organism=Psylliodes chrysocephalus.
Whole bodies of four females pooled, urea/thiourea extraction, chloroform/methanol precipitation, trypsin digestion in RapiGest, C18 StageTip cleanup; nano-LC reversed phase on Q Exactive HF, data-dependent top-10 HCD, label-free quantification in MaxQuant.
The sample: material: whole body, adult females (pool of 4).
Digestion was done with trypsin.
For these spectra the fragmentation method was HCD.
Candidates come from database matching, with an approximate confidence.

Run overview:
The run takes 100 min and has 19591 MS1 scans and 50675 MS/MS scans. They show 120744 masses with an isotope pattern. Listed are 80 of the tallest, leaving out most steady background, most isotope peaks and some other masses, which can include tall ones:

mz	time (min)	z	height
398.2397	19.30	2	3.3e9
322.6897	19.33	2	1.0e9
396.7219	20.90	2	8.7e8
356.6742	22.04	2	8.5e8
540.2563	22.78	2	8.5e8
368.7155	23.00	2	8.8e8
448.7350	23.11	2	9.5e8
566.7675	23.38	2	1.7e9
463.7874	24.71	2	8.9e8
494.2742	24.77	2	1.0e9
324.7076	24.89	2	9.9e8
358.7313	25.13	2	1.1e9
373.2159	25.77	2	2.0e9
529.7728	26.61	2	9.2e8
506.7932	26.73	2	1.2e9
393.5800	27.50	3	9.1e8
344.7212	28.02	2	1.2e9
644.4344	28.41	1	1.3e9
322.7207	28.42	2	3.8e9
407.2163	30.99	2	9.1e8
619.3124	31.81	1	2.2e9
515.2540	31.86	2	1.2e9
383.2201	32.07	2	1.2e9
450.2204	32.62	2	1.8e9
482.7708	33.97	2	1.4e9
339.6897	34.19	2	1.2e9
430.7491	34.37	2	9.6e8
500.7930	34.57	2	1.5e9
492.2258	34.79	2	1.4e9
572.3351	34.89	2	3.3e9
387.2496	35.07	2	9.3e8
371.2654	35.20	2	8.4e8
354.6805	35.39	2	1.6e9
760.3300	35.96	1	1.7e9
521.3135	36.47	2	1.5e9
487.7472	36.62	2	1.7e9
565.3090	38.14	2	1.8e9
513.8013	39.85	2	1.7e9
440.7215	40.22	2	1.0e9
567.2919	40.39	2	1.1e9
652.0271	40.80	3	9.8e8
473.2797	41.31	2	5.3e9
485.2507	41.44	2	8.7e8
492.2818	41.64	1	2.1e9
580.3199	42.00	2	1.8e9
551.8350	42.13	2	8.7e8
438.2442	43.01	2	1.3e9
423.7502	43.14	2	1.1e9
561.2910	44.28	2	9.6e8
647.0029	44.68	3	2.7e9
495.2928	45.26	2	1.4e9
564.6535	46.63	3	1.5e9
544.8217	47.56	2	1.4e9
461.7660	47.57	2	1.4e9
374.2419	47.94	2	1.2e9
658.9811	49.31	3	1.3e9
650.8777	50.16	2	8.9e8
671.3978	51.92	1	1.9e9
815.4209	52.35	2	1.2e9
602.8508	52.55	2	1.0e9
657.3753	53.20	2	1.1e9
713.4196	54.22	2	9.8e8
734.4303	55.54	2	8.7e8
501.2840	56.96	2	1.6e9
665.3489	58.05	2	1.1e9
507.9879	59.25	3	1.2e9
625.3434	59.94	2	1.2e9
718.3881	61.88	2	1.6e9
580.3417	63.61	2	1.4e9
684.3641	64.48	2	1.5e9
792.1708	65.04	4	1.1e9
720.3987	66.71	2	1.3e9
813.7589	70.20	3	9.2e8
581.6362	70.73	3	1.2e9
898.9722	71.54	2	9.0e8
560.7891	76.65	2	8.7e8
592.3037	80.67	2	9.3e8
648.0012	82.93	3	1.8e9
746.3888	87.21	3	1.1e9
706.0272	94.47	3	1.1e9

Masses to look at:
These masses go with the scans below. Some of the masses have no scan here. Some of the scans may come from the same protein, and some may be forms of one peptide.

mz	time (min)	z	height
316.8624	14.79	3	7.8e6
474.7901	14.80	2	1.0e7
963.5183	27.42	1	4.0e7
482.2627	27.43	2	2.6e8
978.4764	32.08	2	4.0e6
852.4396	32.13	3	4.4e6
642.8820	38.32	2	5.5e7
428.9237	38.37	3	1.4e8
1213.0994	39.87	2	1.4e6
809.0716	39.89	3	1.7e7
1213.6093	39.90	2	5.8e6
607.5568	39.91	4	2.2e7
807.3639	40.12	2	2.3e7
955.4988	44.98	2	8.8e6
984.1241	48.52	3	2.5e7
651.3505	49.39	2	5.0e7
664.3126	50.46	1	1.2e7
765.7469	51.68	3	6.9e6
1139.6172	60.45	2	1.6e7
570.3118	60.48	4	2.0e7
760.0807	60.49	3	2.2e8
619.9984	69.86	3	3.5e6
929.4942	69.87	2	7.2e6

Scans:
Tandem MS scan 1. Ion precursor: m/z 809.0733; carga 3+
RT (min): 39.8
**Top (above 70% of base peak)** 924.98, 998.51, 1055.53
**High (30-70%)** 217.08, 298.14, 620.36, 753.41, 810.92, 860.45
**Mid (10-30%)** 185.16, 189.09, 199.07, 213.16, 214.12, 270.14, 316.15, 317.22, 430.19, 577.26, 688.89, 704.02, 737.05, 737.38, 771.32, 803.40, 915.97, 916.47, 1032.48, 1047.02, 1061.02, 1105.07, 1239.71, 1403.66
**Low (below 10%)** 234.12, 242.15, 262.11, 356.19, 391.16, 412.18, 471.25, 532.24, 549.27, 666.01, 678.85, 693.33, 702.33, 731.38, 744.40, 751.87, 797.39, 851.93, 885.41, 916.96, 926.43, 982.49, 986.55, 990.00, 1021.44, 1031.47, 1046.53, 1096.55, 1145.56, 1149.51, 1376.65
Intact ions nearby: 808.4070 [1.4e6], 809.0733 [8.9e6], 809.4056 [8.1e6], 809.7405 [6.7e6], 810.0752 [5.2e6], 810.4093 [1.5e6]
Fragment ions: 189.09 is a(2), 199.07 is b(2)-18, 214.12 is internal VN, 217.08 is b(2), 298.14 is b(3)-18, 316.15 is b(3), 317.22 is y(3), 391.16 is internal NFE, 412.18 is b(4)-18, 430.19 is b(4), 549.27 is a(5), 577.26 is b(5), 620.36 is y(11)(2+), 688.89 is y(12)(2+), 704.02 is y(18)(3+), 737.05 is y(19)(3+), 737.38 is y(19)(3+) M+1, 744.40 is y(13)-18(2+), 753.41 is y(13)(2+), 803.40 is prec-17(3+), 810.92 is y(14)(2+), 860.45 is y(15)(2+), 915.97 is y(16)-18(2+), 916.47 is y(16)-17(2+), 924.98 is y(16)(2+), 986.55 is y(9), 990.00 is y(17)-17(2+), 998.51 is y(17)(2+), 1046.53 is y(18)-18(2+), 1047.02 is y(18)-17(2+), 1055.53 is y(18)(2+), 1096.55 is y(19)-17(2+), 1105.07 is y(19)(2+), 1239.71 is y(11)
Sequence: DTVNFEVDEHPRPQTTLEGLK
Probability correct: 99%
Source protein: Mitochondrial 3-ketoacyl-coa thiolase (PSYICH_LOCUS5255, A0A9P0CS18)

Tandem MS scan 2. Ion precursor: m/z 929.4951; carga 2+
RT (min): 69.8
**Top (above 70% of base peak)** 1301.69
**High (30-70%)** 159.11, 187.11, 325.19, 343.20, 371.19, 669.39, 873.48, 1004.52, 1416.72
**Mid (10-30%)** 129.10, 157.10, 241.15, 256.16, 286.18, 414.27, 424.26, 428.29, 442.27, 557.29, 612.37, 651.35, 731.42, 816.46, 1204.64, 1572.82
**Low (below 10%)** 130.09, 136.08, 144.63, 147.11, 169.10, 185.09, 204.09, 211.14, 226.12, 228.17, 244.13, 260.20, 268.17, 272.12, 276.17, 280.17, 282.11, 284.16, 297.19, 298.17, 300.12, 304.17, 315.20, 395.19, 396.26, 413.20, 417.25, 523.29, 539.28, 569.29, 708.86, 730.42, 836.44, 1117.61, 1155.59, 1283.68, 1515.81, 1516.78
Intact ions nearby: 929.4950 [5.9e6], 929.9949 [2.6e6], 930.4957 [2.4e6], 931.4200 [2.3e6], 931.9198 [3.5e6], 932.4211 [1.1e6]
Fragment ions: 129.10 is y(1)-18, 130.09 is y(1)-17, 147.11 is y(1), 157.10 is internal VG, 159.11 is a(2), 169.10 is b(2)-18, 185.09 is internal PS, 187.11 is b(2), 256.16 is internal VVG, 260.20 is y(2), 268.17 is b(3)-18, 272.12 is internal GVD, 280.17 is internal PSI-18, 282.11 is internal DPS-18, 286.18 is b(3), 298.17 is internal PSI, 300.12 is internal DPS, 315.20 is a(4), 325.19 is b(4)-18, 343.20 is b(4), 371.19 is internal VGVD, 413.20 is internal DPSI, 414.27 is a(5), 424.26 is b(5)-18, 428.29 is y(4), 442.27 is b(5), 539.28 is b(6)-18, 557.29 is b(6), 612.37 is y(6), 651.35 is y(13)(2+), 669.39 is y(7), 708.86 is y(14)(2+), 816.46 is y(8), 836.44 is y(17)(2+), 873.48 is y(9), 1004.52 is y(10), 1117.61 is y(11), 1204.64 is y(12), 1283.68 is y(13)-18, 1301.69 is y(13), 1416.72 is y(14), 1572.82 is y(16)
Sequence: SVVGVDPSIMGFGPSPAIK
Probability correct: 99%
Source protein: Mitochondrial 3-ketoacyl-coa thiolase (PSYICH_LOCUS5255, A0A9P0CS18)

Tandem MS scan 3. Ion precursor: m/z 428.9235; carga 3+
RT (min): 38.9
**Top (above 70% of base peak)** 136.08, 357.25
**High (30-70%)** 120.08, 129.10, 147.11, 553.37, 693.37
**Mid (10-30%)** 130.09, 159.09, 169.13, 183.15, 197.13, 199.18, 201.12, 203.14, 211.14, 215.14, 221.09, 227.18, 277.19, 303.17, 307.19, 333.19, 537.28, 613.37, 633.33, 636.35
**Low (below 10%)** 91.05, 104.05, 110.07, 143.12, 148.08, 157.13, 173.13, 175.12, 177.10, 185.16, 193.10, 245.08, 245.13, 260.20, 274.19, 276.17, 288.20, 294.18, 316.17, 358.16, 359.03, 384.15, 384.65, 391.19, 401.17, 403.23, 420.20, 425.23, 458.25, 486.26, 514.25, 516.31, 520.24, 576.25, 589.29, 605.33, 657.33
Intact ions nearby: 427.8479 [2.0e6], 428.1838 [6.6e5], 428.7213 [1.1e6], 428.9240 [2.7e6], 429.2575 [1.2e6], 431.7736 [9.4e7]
Fragment ions: 120.08 is imm F, 129.10 is y(1)-18, 130.09 is y(1)-17, 147.11 is y(1), 260.20 is y(2), 276.17 is b(2), 277.19 is y(5)(2+), 294.18 is internal PVP, 357.25 is y(3), 358.16 is internal DEI, 391.19 is b(3), 486.26 is internal KDEI, 520.24 is b(4), 553.37 is y(5), 605.33 is a(5), 633.33 is b(5)
Sequence: FKDEIVPVPIK
Probability correct: 99%
Source protein: Mitochondrial 3-ketoacyl-coa thiolase (PSYICH_LOCUS5255, A0A9P0CS18)

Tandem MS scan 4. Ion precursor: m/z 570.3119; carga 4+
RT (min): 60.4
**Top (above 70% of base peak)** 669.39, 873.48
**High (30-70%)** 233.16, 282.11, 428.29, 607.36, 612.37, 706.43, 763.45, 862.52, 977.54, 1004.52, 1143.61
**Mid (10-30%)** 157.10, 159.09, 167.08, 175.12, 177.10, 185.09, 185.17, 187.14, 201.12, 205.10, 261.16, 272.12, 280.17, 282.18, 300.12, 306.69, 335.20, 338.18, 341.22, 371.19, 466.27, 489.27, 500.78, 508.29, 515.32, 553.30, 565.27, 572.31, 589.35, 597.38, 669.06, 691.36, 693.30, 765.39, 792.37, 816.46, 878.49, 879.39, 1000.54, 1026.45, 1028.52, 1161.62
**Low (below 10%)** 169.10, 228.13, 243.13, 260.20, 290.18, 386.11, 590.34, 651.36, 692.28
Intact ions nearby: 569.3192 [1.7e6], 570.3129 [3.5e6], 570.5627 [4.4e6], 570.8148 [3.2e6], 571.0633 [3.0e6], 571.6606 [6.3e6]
Compared with scan 2, the neutral mass is about 420.24 Da heavier. Shared peaks include scan 2's y(2), y(4), y(6), y(7), y(8), y(9) and y(10). Moved by the same mass: scan 2's b(2) to 607.36 (b(6) here), b(3) to 706.43 (b(7) here), b(4) to 763.45 (b(8) here), b(5) to 862.52 (b(9) here), b(6) to 977.54 (b(10) here).
Fragment ions: 157.10 is internal VG, 167.08 is internal PS-18, 169.10 is internal PA, 177.10 is internal GF-28, 185.09 is internal PS, 185.17 is a(2), 201.12 is internal SI, 205.10 is internal GF, 260.20 is y(2), 272.12 is internal GVD, 282.11 is internal DPS-18, 282.18 is internal PAI, 300.12 is internal DPS, 306.69 is y(6)(2+), 335.20 is y(7)(2+), 371.19 is internal VGVD, 428.29 is y(4), 466.27 is internal PSPAI, 489.27 is b(10)(2+), 508.29 is b(5), 515.32 is y(5), 572.31 is b(12)-18(2+), 589.35 is b(6)-18, 607.36 is b(6), 612.37 is y(6), 669.39 is y(7), 706.43 is b(7), 763.45 is b(8), 816.46 is y(8), 862.52 is b(9), 873.48 is y(9), 977.54 is b(10), 1004.52 is y(10), 1143.61 is b(12)-18, 1161.62 is b(12)
Sequence: IVAHSVVGVDPSIMGFGPSPAIK
Probability correct: 99%
Source protein: Mitochondrial 3-ketoacyl-coa thiolase (PSYICH_LOCUS5255, A0A9P0CS18)

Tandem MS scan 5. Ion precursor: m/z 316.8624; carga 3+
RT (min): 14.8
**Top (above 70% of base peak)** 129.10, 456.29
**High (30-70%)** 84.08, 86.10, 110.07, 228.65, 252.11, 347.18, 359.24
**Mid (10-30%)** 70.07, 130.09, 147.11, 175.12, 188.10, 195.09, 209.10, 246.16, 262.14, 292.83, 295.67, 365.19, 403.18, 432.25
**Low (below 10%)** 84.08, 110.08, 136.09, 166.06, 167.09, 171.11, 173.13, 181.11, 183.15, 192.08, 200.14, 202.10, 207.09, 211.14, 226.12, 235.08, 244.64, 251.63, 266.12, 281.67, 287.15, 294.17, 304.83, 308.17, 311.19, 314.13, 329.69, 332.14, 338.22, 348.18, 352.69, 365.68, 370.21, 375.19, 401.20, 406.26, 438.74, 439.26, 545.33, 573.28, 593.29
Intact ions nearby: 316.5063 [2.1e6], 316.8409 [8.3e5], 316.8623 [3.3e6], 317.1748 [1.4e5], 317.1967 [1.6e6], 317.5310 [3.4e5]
Fragment ions: 70.07 is imm P, 84.08 is imm K-17, 86.10 is imm L/I, 110.07 is imm H, 175.12 is y(1), 183.15 is internal PL-28, 211.14 is internal PL, 228.65 is y(4)(2+), 235.08 is b(2)-17, 246.16 is y(2), 252.11 is b(2), 295.67 is b(5)(2+), 311.19 is prec-17(3+), 347.18 is b(3)-18, 359.24 is y(3), 365.19 is b(3), 406.26 is y(7)(2+), 439.26 is y(4)-17, 456.29 is y(4)
Sequence: HNLKPLAR
Probability correct: 99%
Source protein: Mitochondrial 3-ketoacyl-coa thiolase (PSYICH_LOCUS5255, A0A9P0CS18)

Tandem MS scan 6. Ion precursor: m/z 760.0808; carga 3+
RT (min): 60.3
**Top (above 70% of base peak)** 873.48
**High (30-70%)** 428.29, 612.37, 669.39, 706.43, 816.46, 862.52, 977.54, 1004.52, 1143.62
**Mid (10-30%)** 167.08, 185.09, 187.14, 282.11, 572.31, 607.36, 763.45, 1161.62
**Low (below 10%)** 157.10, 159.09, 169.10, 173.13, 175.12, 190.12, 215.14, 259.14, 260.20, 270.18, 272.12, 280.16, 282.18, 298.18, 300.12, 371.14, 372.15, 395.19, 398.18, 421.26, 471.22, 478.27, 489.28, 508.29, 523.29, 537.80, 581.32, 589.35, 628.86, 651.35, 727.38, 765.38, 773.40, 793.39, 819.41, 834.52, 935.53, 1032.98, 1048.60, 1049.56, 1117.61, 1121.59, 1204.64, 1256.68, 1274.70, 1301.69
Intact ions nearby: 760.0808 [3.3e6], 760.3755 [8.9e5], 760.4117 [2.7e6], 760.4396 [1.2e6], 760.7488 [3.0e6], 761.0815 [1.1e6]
The same neutral mass as scan 4, at another charge and at about the same time. Recurring here: that scan's b(12), y(2), y(4), y(6), y(7), y(8), y(9) and y(10).
Fragment ions: 157.10 is internal VG, 167.08 is internal PS-18, 169.10 is internal PA, 185.09 is internal PS, 260.20 is y(2), 272.12 is internal GVD, 282.11 is internal DPS-18, 298.18 is y(6)-17(2+), 300.12 is internal DPS, 421.26 is b(4), 428.29 is y(4), 489.28 is b(10)(2+), 508.29 is b(5), 537.80 is b(11)(2+), 572.31 is b(12)-18(2+), 581.32 is b(12)(2+), 589.35 is b(6)-18, 607.36 is b(6), 612.37 is y(6), 628.86 is b(13)-18(2+), 651.35 is y(13)(2+), 669.39 is y(7), 706.43 is b(7), 763.45 is b(8), 816.46 is y(8), 834.52 is a(9), 862.52 is b(9), 873.48 is y(9), 977.54 is b(10), 1004.52 is y(10), 1117.61 is y(11), 1143.62 is b(12)-18, 1161.62 is b(12), 1204.64 is y(12), 1301.69 is y(13)
Sequence: IVAHSVVGVDPSIMGFGPSPAIK
Probability correct: 99%
Source protein: Mitochondrial 3-ketoacyl-coa thiolase (PSYICH_LOCUS5255, A0A9P0CS18)

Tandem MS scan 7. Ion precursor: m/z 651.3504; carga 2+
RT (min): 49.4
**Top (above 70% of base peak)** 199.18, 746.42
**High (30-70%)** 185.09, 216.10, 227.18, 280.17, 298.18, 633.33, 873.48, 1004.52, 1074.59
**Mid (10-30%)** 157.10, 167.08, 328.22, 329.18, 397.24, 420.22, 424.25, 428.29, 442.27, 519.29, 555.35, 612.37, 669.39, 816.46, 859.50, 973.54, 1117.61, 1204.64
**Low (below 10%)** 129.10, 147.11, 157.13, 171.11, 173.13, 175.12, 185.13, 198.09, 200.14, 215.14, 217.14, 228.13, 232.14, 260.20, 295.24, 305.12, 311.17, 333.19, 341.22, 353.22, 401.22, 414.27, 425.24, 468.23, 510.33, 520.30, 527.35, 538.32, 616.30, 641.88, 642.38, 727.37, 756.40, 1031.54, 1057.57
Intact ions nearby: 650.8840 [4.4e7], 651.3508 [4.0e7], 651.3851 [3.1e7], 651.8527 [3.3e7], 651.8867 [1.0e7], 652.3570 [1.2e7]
Relative to scan 2, the neutral mass is about 556.29 Da lighter. Shared peaks include that scan's y(4), y(6), y(7), y(8), y(9), y(10), y(11) and y(12).
Fragment ions: 129.10 is y(1)-18, 147.11 is y(1), 157.10 is a(2), 167.08 is b(2)-18, 185.09 is b(2), 260.20 is y(2), 280.17 is b(3)-18, 298.18 is b(3), 428.29 is y(4), 468.23 is b(5)-18, 612.37 is y(6), 669.39 is y(7), 816.46 is y(8), 873.48 is y(9), 1004.52 is y(10), 1117.61 is y(11), 1204.64 is y(12)
Sequence: PSIMGFGPSPAIK
Probability correct: 99%
Source protein: Mitochondrial 3-ketoacyl-coa thiolase (PSYICH_LOCUS5255, A0A9P0CS18)

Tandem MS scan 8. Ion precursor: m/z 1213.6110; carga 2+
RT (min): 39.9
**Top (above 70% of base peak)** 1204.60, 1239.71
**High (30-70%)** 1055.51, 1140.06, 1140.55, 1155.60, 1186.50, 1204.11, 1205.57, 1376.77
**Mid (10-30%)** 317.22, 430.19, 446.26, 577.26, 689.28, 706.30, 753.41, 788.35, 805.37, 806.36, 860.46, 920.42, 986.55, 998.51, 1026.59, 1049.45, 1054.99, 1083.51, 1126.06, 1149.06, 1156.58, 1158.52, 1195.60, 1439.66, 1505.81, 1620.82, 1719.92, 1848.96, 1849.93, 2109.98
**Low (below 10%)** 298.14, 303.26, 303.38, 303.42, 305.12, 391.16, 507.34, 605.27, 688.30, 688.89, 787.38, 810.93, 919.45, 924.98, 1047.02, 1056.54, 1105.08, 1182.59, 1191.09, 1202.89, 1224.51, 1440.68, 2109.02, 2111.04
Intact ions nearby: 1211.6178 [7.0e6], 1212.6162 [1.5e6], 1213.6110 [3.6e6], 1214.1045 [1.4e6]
Fragment ions: 298.14 is b(3)-18, 317.22 is y(3), 391.16 is internal NFE, 430.19 is b(4), 446.26 is y(4), 577.26 is b(5), 688.30 is b(6)-18, 688.89 is y(12)(2+), 689.28 is b(6)-17, 706.30 is b(6), 753.41 is y(13)(2+), 787.38 is b(7)-18, 788.35 is b(7)-17, 805.37 is b(7), 810.93 is y(14)(2+), 860.46 is y(15)(2+), 920.42 is b(8), 924.98 is y(16)(2+), 986.55 is y(9), 998.51 is y(17)(2+), 1047.02 is y(18)-17(2+), 1049.45 is b(9), 1054.99 is b(18)(2+), 1055.51 is y(18)(2+), 1083.51 is b(19)(2+), 1105.08 is y(19)(2+), 1140.06 is b(20)(2+), 1155.60 is y(20)(2+), 1186.50 is b(10), 1204.11 is prec-18(2+), 1204.60 is prec-17(2+), 1239.71 is y(11), 1376.77 is y(12), 1439.66 is b(12), 1505.81 is y(13), 1620.82 is y(14), 1719.92 is y(15), 1848.96 is y(16), 2109.02 is b(18)
Sequence: DTVNFEVDEHPRPQTTLEGLK selected as M+1
Probability correct: 99%
Source protein: Mitochondrial 3-ketoacyl-coa thiolase (PSYICH_LOCUS5255, A0A9P0CS18)

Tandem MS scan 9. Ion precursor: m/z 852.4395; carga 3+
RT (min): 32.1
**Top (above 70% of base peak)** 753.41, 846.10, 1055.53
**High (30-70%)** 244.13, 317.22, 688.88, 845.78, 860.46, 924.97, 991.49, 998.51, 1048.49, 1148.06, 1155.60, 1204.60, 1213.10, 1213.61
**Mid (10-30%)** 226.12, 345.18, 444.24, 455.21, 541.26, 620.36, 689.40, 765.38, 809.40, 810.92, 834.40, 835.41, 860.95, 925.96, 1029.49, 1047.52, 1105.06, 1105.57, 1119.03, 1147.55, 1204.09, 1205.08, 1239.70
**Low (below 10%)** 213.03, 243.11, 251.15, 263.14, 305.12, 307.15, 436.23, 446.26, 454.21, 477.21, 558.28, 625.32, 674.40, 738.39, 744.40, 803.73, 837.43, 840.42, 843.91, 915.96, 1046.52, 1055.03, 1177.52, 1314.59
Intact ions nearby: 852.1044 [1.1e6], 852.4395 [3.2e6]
Fragment ions: 226.12 is b(2)-18, 244.13 is b(2), 317.22 is y(3), 345.18 is b(3), 444.24 is b(4), 446.26 is y(4), 541.26 is b(5)-17, 558.28 is b(5), 620.36 is y(11)(2+), 688.88 is y(12)(2+), 744.40 is y(13)-18(2+), 753.41 is y(13)(2+), 810.92 is y(14)(2+), 834.40 is b(7), 835.41 is b(7) M+1, 845.78 is prec-18(3+), 846.10 is prec-17(3+), 860.46 is y(15)(2+), 915.96 is y(16)-18(2+), 924.97 is y(16)(2+), 998.51 is y(17)(2+), 1046.52 is y(18)-18(2+), 1048.49 is b(9), 1055.53 is y(18)(2+), 1105.06 is y(19)(2+), 1119.03 is b(19)(2+), 1147.55 is b(20)(2+), 1148.06 is b(20)(2+) M+1, 1155.60 is y(20)(2+), 1177.52 is b(10), 1204.09 is b(21)(2+), 1204.60 is y(21)-17(2+), 1213.10 is y(21)(2+), 1213.61 is y(21)(2+) M+1, 1239.70 is y(11), 1314.59 is b(11)
Sequence: KDTVNFEVDEHPRPQTTLEGLK selected as M+2
Probability correct: 99%
Source protein: Mitochondrial 3-ketoacyl-coa thiolase (PSYICH_LOCUS5255, A0A9P0CS18)

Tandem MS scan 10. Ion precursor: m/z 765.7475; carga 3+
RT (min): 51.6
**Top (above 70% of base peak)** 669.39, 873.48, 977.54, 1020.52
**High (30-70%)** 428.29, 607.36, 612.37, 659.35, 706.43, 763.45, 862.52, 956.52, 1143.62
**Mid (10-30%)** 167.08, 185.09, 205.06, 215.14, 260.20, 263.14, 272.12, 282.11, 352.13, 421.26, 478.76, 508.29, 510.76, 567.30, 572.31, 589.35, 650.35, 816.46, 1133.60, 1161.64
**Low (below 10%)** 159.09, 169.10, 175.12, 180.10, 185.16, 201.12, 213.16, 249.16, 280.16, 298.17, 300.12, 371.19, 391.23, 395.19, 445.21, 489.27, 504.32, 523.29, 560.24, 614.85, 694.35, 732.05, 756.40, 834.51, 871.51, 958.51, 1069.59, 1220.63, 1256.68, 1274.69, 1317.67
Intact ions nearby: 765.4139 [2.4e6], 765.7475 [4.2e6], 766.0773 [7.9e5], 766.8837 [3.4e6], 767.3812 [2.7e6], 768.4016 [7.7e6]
Fragment ions: 167.08 is internal PS-18, 169.10 is internal PA, 185.09 is internal PS, 185.16 is a(2), 201.12 is internal SI, 205.06 is internal M[Oxidation]G, 213.16 is b(2), 249.16 is y(5)-18(2+), 260.20 is y(2), 272.12 is internal GVD, 282.11 is internal DPS-18, 298.17 is y(6)-17(2+), 300.12 is internal DPS, 352.13 is internal M[Oxidation]GF, 371.19 is internal VGVD, 421.26 is b(4), 428.29 is y(4), 445.21 is internal PSIM[Oxidation], 478.76 is y(10)-64(2+), 489.27 is b(10)(2+), 508.29 is b(5), 510.76 is y(10)(2+), 567.30 is y(11)(2+), 572.31 is b(12)-18(2+), 589.35 is b(6)-18, 607.36 is b(6), 612.37 is y(6), 650.35 is y(13)-18(2+), 659.35 is y(13)(2+), 669.39 is y(7), 706.43 is b(7), 763.45 is b(8), 816.46 is y(8), 862.52 is b(9), 873.48 is y(9), 956.52 is y(10)-64, 977.54 is b(10), 1020.52 is y(10), 1133.60 is y(11), 1143.62 is b(12)-18, 1161.64 is b(12), 1220.63 is y(12), 1274.69 is b(13), 1317.67 is y(13)
Sequence: IVAHSVVGVDPSIM[Oxidation]GFGPSPAIK selected as M+1
Probability correct: 99%
Source protein: Mitochondrial 3-ketoacyl-coa thiolase (PSYICH_LOCUS5255, A0A9P0CS18)

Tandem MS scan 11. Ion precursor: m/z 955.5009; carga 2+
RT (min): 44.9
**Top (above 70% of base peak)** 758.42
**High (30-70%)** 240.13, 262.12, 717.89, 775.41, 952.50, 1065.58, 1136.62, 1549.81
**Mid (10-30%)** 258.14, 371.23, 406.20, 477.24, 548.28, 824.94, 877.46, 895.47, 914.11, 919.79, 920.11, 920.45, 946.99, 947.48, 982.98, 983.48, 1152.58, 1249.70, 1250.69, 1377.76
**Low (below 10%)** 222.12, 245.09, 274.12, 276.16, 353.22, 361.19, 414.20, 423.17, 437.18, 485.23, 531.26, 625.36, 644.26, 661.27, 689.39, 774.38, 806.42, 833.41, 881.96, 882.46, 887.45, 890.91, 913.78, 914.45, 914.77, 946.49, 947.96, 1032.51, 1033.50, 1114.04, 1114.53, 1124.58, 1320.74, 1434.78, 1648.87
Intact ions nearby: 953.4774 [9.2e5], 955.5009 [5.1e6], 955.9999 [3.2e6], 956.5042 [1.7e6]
Fragment ions: 245.09 is b(2)-17, 262.12 is b(2), 353.22 is internal PLAA, 361.19 is b(3), 406.20 is y(4), 477.24 is y(5), 548.28 is y(6), 625.36 is y(13)(2+), 689.39 is y(15)(2+), 717.89 is y(16)(2+), 758.42 is y(8), 774.38 is b(8), 775.41 is y(17)(2+), 877.46 is y(9)-18, 881.96 is y(19)(2+), 882.46 is y(19)(2+) M+1, 895.47 is y(9), 946.49 is prec-18(2+), 946.99 is prec-17(2+), 952.50 is y(10), 1065.58 is y(11), 1124.58 is a(12), 1136.62 is y(12), 1152.58 is b(12), 1249.70 is y(13), 1320.74 is y(14), 1377.76 is y(15), 1434.78 is y(16), 1549.81 is y(17)
Sequence: FNVN[Deamidated]GGAIALGHPLAASGSR
Probability correct: 99%
Source protein: Mitochondrial 3-ketoacyl-coa thiolase (PSYICH_LOCUS5255, A0A9P0CS18)

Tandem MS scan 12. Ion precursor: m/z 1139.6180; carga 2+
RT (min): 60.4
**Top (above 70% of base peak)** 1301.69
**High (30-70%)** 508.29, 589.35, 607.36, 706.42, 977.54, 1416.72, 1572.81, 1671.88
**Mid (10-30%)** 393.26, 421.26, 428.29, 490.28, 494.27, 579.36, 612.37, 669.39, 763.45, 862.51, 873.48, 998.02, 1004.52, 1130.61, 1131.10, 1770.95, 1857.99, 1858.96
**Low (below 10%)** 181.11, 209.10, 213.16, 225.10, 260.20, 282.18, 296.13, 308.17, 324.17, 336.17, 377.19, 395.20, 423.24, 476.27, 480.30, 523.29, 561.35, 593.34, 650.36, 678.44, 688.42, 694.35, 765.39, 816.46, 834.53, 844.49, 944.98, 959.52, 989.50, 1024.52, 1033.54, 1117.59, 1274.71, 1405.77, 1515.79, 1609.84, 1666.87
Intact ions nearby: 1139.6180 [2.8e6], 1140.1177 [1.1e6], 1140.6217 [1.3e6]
The same neutral mass as scan 6, in a different charge state and at about the same time. The peaks in common include scan 6's y(2), y(4), y(6), y(7), y(8), y(9), y(10) and y(13).
Fragment ions: 181.11 is internal AH-28, 209.10 is internal AH, 213.16 is b(2), 225.10 is internal HS, 260.20 is y(2), 282.18 is internal PAI, 296.13 is internal AHS, 308.17 is internal VAH, 324.17 is internal HSV, 393.26 is a(4), 395.20 is internal VAHS, 421.26 is b(4), 428.29 is y(4), 490.28 is b(5)-18, 508.29 is b(5), 579.36 is a(6), 589.35 is b(6)-18, 607.36 is b(6), 612.37 is y(6), 669.39 is y(7), 688.42 is b(7)-18, 706.42 is b(7), 763.45 is b(8), 816.46 is y(8), 862.51 is b(9), 873.48 is y(9), 959.52 is b(10)-18, 977.54 is b(10), 989.50 is y(20)-17(2+), 998.02 is y(20)(2+), 1004.52 is y(10), 1033.54 is y(21)(2+), 1130.61 is prec-18(2+), 1131.10 is prec-17(2+), 1274.71 is b(13), 1301.69 is y(13), 1416.72 is y(14), 1515.79 is y(15), 1572.81 is y(16), 1609.84 is b(16), 1666.87 is b(17), 1671.88 is y(17), 1770.95 is y(18), 1857.99 is y(19)
Sequence: IVAHSVVGVDPSIMGFGPSPAIK
Probability correct: 99%
Source protein: Mitochondrial 3-ketoacyl-coa thiolase (PSYICH_LOCUS5255, A0A9P0CS18)

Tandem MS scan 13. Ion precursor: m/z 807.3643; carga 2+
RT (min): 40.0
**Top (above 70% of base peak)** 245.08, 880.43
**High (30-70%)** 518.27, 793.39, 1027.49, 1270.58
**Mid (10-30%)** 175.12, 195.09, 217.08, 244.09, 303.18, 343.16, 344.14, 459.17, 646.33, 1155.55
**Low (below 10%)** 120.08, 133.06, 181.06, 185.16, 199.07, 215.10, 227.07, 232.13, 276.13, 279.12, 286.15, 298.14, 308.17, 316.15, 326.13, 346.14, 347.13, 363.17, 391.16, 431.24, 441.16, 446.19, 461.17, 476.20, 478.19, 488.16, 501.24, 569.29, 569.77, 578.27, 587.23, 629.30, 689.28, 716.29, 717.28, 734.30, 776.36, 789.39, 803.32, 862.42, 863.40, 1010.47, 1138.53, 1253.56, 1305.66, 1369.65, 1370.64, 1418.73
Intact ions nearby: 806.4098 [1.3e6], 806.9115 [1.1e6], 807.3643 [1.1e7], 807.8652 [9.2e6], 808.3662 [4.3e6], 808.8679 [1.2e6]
Fragment ions: 120.08 is imm F, 175.12 is y(1), 215.10 is internal VD, 217.08 is a(2), 227.07 is b(2)-18, 244.09 is internal DQ, 245.08 is b(2), 276.13 is internal QF, 286.15 is y(2)-17, 303.18 is y(2), 316.15 is a(3), 326.13 is b(3)-18, 343.16 is internal VDQ, 344.14 is b(3), 363.17 is internal QFS, 391.16 is internal DQF, 431.24 is y(3), 441.16 is b(4)-18, 459.17 is b(4), 478.19 is internal DQFS, 501.24 is y(4)-17, 518.27 is y(4), 569.77 is y(9)-17(2+), 587.23 is b(5), 629.30 is y(5)-17, 646.33 is y(5), 716.29 is b(6)-18, 717.28 is b(6)-17, 734.30 is b(6), 776.36 is y(6)-17, 793.39 is y(6), 803.32 is b(7)-18, 862.42 is y(7)-18, 863.40 is y(7)-17, 880.43 is y(7), 1010.47 is y(8)-17, 1027.49 is y(8), 1138.53 is y(9)-17, 1155.55 is y(9), 1253.56 is y(10)-17, 1270.58 is y(10), 1369.65 is y(11)
Sequence: DEVDQFSFQSQQR
Probability correct: 99%
Source protein: Mitochondrial 3-ketoacyl-coa thiolase (PSYICH_LOCUS5255, A0A9P0CS18)

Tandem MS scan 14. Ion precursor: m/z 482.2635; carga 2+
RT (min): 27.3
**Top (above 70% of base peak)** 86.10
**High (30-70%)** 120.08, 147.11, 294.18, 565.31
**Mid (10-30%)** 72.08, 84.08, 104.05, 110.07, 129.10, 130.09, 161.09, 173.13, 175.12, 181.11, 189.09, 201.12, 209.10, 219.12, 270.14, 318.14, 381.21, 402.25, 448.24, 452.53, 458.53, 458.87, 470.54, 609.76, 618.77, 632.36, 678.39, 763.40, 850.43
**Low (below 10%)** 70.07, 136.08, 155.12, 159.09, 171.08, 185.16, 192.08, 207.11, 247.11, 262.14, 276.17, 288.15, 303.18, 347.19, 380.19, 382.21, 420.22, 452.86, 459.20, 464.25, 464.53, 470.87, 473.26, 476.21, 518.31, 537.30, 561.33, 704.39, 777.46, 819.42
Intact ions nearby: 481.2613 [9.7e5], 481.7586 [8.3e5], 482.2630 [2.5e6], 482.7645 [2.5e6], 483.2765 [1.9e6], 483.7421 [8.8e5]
Fragment ions: 84.08 is imm K-17, 86.10 is imm L/I, 104.05 is imm M, 129.10 is y(1)-18, 130.09 is y(1)-17, 147.11 is y(1), 173.13 is a(2), 201.12 is b(2), 347.19 is y(3), 382.21 is y(7)(2+), 448.24 is y(4), 473.26 is prec-18(2+), 561.33 is y(5), 632.36 is y(6), 763.40 is y(7), 850.43 is y(8)
Sequence: LSMALTAEK
Probability correct: 99%
Source protein: Mitochondrial 3-ketoacyl-coa thiolase (PSYICH_LOCUS5255, A0A9P0CS18)

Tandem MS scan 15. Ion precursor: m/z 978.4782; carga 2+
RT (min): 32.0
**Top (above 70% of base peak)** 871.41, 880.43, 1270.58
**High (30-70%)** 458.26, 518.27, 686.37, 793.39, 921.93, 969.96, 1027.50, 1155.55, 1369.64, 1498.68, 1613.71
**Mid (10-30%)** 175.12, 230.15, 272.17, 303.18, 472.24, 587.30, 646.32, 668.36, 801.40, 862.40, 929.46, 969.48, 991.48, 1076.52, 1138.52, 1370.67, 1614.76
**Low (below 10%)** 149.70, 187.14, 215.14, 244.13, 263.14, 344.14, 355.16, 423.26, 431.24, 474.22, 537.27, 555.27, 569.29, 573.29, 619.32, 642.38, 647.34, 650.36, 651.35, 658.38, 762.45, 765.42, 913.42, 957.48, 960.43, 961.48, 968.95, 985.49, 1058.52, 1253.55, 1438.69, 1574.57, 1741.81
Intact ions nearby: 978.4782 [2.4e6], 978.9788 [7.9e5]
Compared with scan 13, the neutral mass is about 342.23 Da heavier. Recurring here: scan 13's y(4), y(5), y(6), y(7), y(8), y(9), y(10) and y(11). Moved by the same mass: that scan's b(2) to 587.30 (b(5) here), b(3) to 686.37 (b(6) here), b(4) to 801.40 (b(7) here), b(5) to 929.46 (b(8) here), b(6) to 1076.52 (b(9) here).
Fragment ions: 175.12 is y(1), 187.14 is a(2), 215.14 is b(2), 230.15 is internal TK, 244.13 is internal KD, 303.18 is y(2), 344.14 is internal DEV, 431.24 is y(3), 458.26 is b(4), 472.24 is internal KDEV, 474.22 is internal TKDE, 518.27 is y(4), 569.29 is b(5)-18, 587.30 is b(5), 646.32 is y(5), 658.38 is a(6), 668.36 is b(6)-18, 686.37 is b(6), 793.39 is y(6), 801.40 is b(7), 862.40 is y(14)-18(2+), 871.41 is y(14)(2+), 880.43 is y(7), 913.42 is y(15)-17(2+), 921.93 is y(15)(2+), 929.46 is b(8), 969.48 is prec-18(2+), 969.96 is prec-17(2+), 1027.50 is y(8), 1058.52 is b(9)-18, 1076.52 is b(9), 1138.52 is y(9)-17, 1155.55 is y(9), 1253.55 is y(10)-17, 1270.58 is y(10), 1369.64 is y(11), 1438.69 is b(12), 1498.68 is y(12), 1613.71 is y(13), 1741.81 is y(14)
Sequence: LTKDEVDQFSFQSQQR
Probability correct: 99%
Source protein: Mitochondrial 3-ketoacyl-coa thiolase (PSYICH_LOCUS5255, A0A9P0CS18)

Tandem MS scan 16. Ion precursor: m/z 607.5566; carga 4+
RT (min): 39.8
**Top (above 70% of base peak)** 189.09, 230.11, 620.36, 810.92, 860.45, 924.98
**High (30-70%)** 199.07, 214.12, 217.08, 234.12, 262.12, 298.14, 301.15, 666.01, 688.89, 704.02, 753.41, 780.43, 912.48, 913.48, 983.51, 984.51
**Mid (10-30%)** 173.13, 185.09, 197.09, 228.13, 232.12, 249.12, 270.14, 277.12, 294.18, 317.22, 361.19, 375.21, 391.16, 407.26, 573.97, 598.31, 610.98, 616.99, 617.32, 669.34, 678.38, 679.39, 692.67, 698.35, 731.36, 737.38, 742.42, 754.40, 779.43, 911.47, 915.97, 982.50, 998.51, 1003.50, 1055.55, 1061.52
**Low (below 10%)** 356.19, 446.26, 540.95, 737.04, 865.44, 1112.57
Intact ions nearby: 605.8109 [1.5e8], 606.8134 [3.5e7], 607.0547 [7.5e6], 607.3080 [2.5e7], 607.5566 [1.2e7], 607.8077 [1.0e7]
Fragment ions: 189.09 is a(2), 199.07 is b(2)-18, 214.12 is internal VN, 217.08 is b(2), 230.11 is internal QT, 234.12 is internal NF-28, 249.12 is internal FE-28, 262.12 is internal NF, 277.12 is internal FE, 298.14 is b(3)-18, 317.22 is y(3), 361.19 is internal VNF, 391.16 is internal NFE, 446.26 is y(4), 540.95 is y(14)(3+), 573.97 is y(15)(3+), 616.99 is y(16)(3+), 617.32 is y(16)(3+) M+1, 620.36 is y(11)(2+), 666.01 is y(17)(3+), 688.89 is y(12)(2+), 704.02 is y(18)(3+), 737.04 is y(19)(3+), 753.41 is y(13)(2+), 810.92 is y(14)(2+), 860.45 is y(15)(2+), 915.97 is y(16)-18(2+), 924.98 is y(16)(2+), 998.51 is y(17)(2+)
Sequence: DTVNFEVDEHPRPQTTLEGLK selected as M+2
Probability correct: 98%
Source protein: Mitochondrial 3-ketoacyl-coa thiolase (PSYICH_LOCUS5255, A0A9P0CS18)

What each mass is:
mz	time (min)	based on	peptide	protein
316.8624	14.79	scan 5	HNLKPLAR	Mitochondrial 3-ketoacyl-coa thiolase (A0A9P0CS18)
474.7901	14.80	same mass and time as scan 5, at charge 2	HNLKPLAR	Mitochondrial 3-ketoacyl-coa thiolase (A0A9P0CS18)
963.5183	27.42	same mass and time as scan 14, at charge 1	LSMALTAEK	Mitochondrial 3-ketoacyl-coa thiolase (A0A9P0CS18)
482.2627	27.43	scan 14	LSMALTAEK	Mitochondrial 3-ketoacyl-coa thiolase (A0A9P0CS18)
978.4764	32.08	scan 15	LTKDEVDQFSFQSQQR	Mitochondrial 3-ketoacyl-coa thiolase (A0A9P0CS18)
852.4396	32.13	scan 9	KDTVNFEVDEHPRPQTTLEGLK selected as M+2	Mitochondrial 3-ketoacyl-coa thiolase (A0A9P0CS18)
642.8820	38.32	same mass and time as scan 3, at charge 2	FKDEIVPVPIK	Mitochondrial 3-ketoacyl-coa thiolase (A0A9P0CS18)
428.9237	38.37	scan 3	FKDEIVPVPIK	Mitochondrial 3-ketoacyl-coa thiolase (A0A9P0CS18)
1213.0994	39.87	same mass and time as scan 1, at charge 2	DTVNFEVDEHPRPQTTLEGLK	Mitochondrial 3-ketoacyl-coa thiolase (A0A9P0CS18)
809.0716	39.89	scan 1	DTVNFEVDEHPRPQTTLEGLK	Mitochondrial 3-ketoacyl-coa thiolase (A0A9P0CS18)
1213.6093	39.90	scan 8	DTVNFEVDEHPRPQTTLEGLK selected as M+1	Mitochondrial 3-ketoacyl-coa thiolase (A0A9P0CS18)
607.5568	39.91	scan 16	DTVNFEVDEHPRPQTTLEGLK selected as M+2	Mitochondrial 3-ketoacyl-coa thiolase (A0A9P0CS18)
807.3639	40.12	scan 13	DEVDQFSFQSQQR	Mitochondrial 3-ketoacyl-coa thiolase (A0A9P0CS18)
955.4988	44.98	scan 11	FNVN[Deamidated]GGAIALGHPLAASGSR	Mitochondrial 3-ketoacyl-coa thiolase (A0A9P0CS18)
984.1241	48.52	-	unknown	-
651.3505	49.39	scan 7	PSIMGFGPSPAIK	Mitochondrial 3-ketoacyl-coa thiolase (A0A9P0CS18)
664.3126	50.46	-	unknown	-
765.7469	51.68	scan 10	IVAHSVVGVDPSIM[Oxidation]GFGPSPAIK selected as M+1	Mitochondrial 3-ketoacyl-coa thiolase (A0A9P0CS18)
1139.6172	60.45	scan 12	IVAHSVVGVDPSIMGFGPSPAIK	Mitochondrial 3-ketoacyl-coa thiolase (A0A9P0CS18)
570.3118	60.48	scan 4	IVAHSVVGVDPSIMGFGPSPAIK	Mitochondrial 3-ketoacyl-coa thiolase (A0A9P0CS18)
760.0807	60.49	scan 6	IVAHSVVGVDPSIMGFGPSPAIK	Mitochondrial 3-ketoacyl-coa thiolase (A0A9P0CS18)
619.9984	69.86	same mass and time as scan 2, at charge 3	SVVGVDPSIMGFGPSPAIK	Mitochondrial 3-ketoacyl-coa thiolase (A0A9P0CS18)
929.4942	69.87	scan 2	SVVGVDPSIMGFGPSPAIK	Mitochondrial 3-ketoacyl-coa thiolase (A0A9P0CS18)

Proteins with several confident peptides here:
- Scans 1, 2, 3, 4, 5, 6, 7, 8, 9, 10, 11, 12, 13, 14, 15 and 16: 11 peptides of Mitochondrial 3-ketoacyl-coa thiolase (PSYICH_LOCUS5255, A0A9P0CS18). These scans cover residues 162-170, 177-192, 202-212, 215-236, 274-304 and 344-363 of its 399 residues.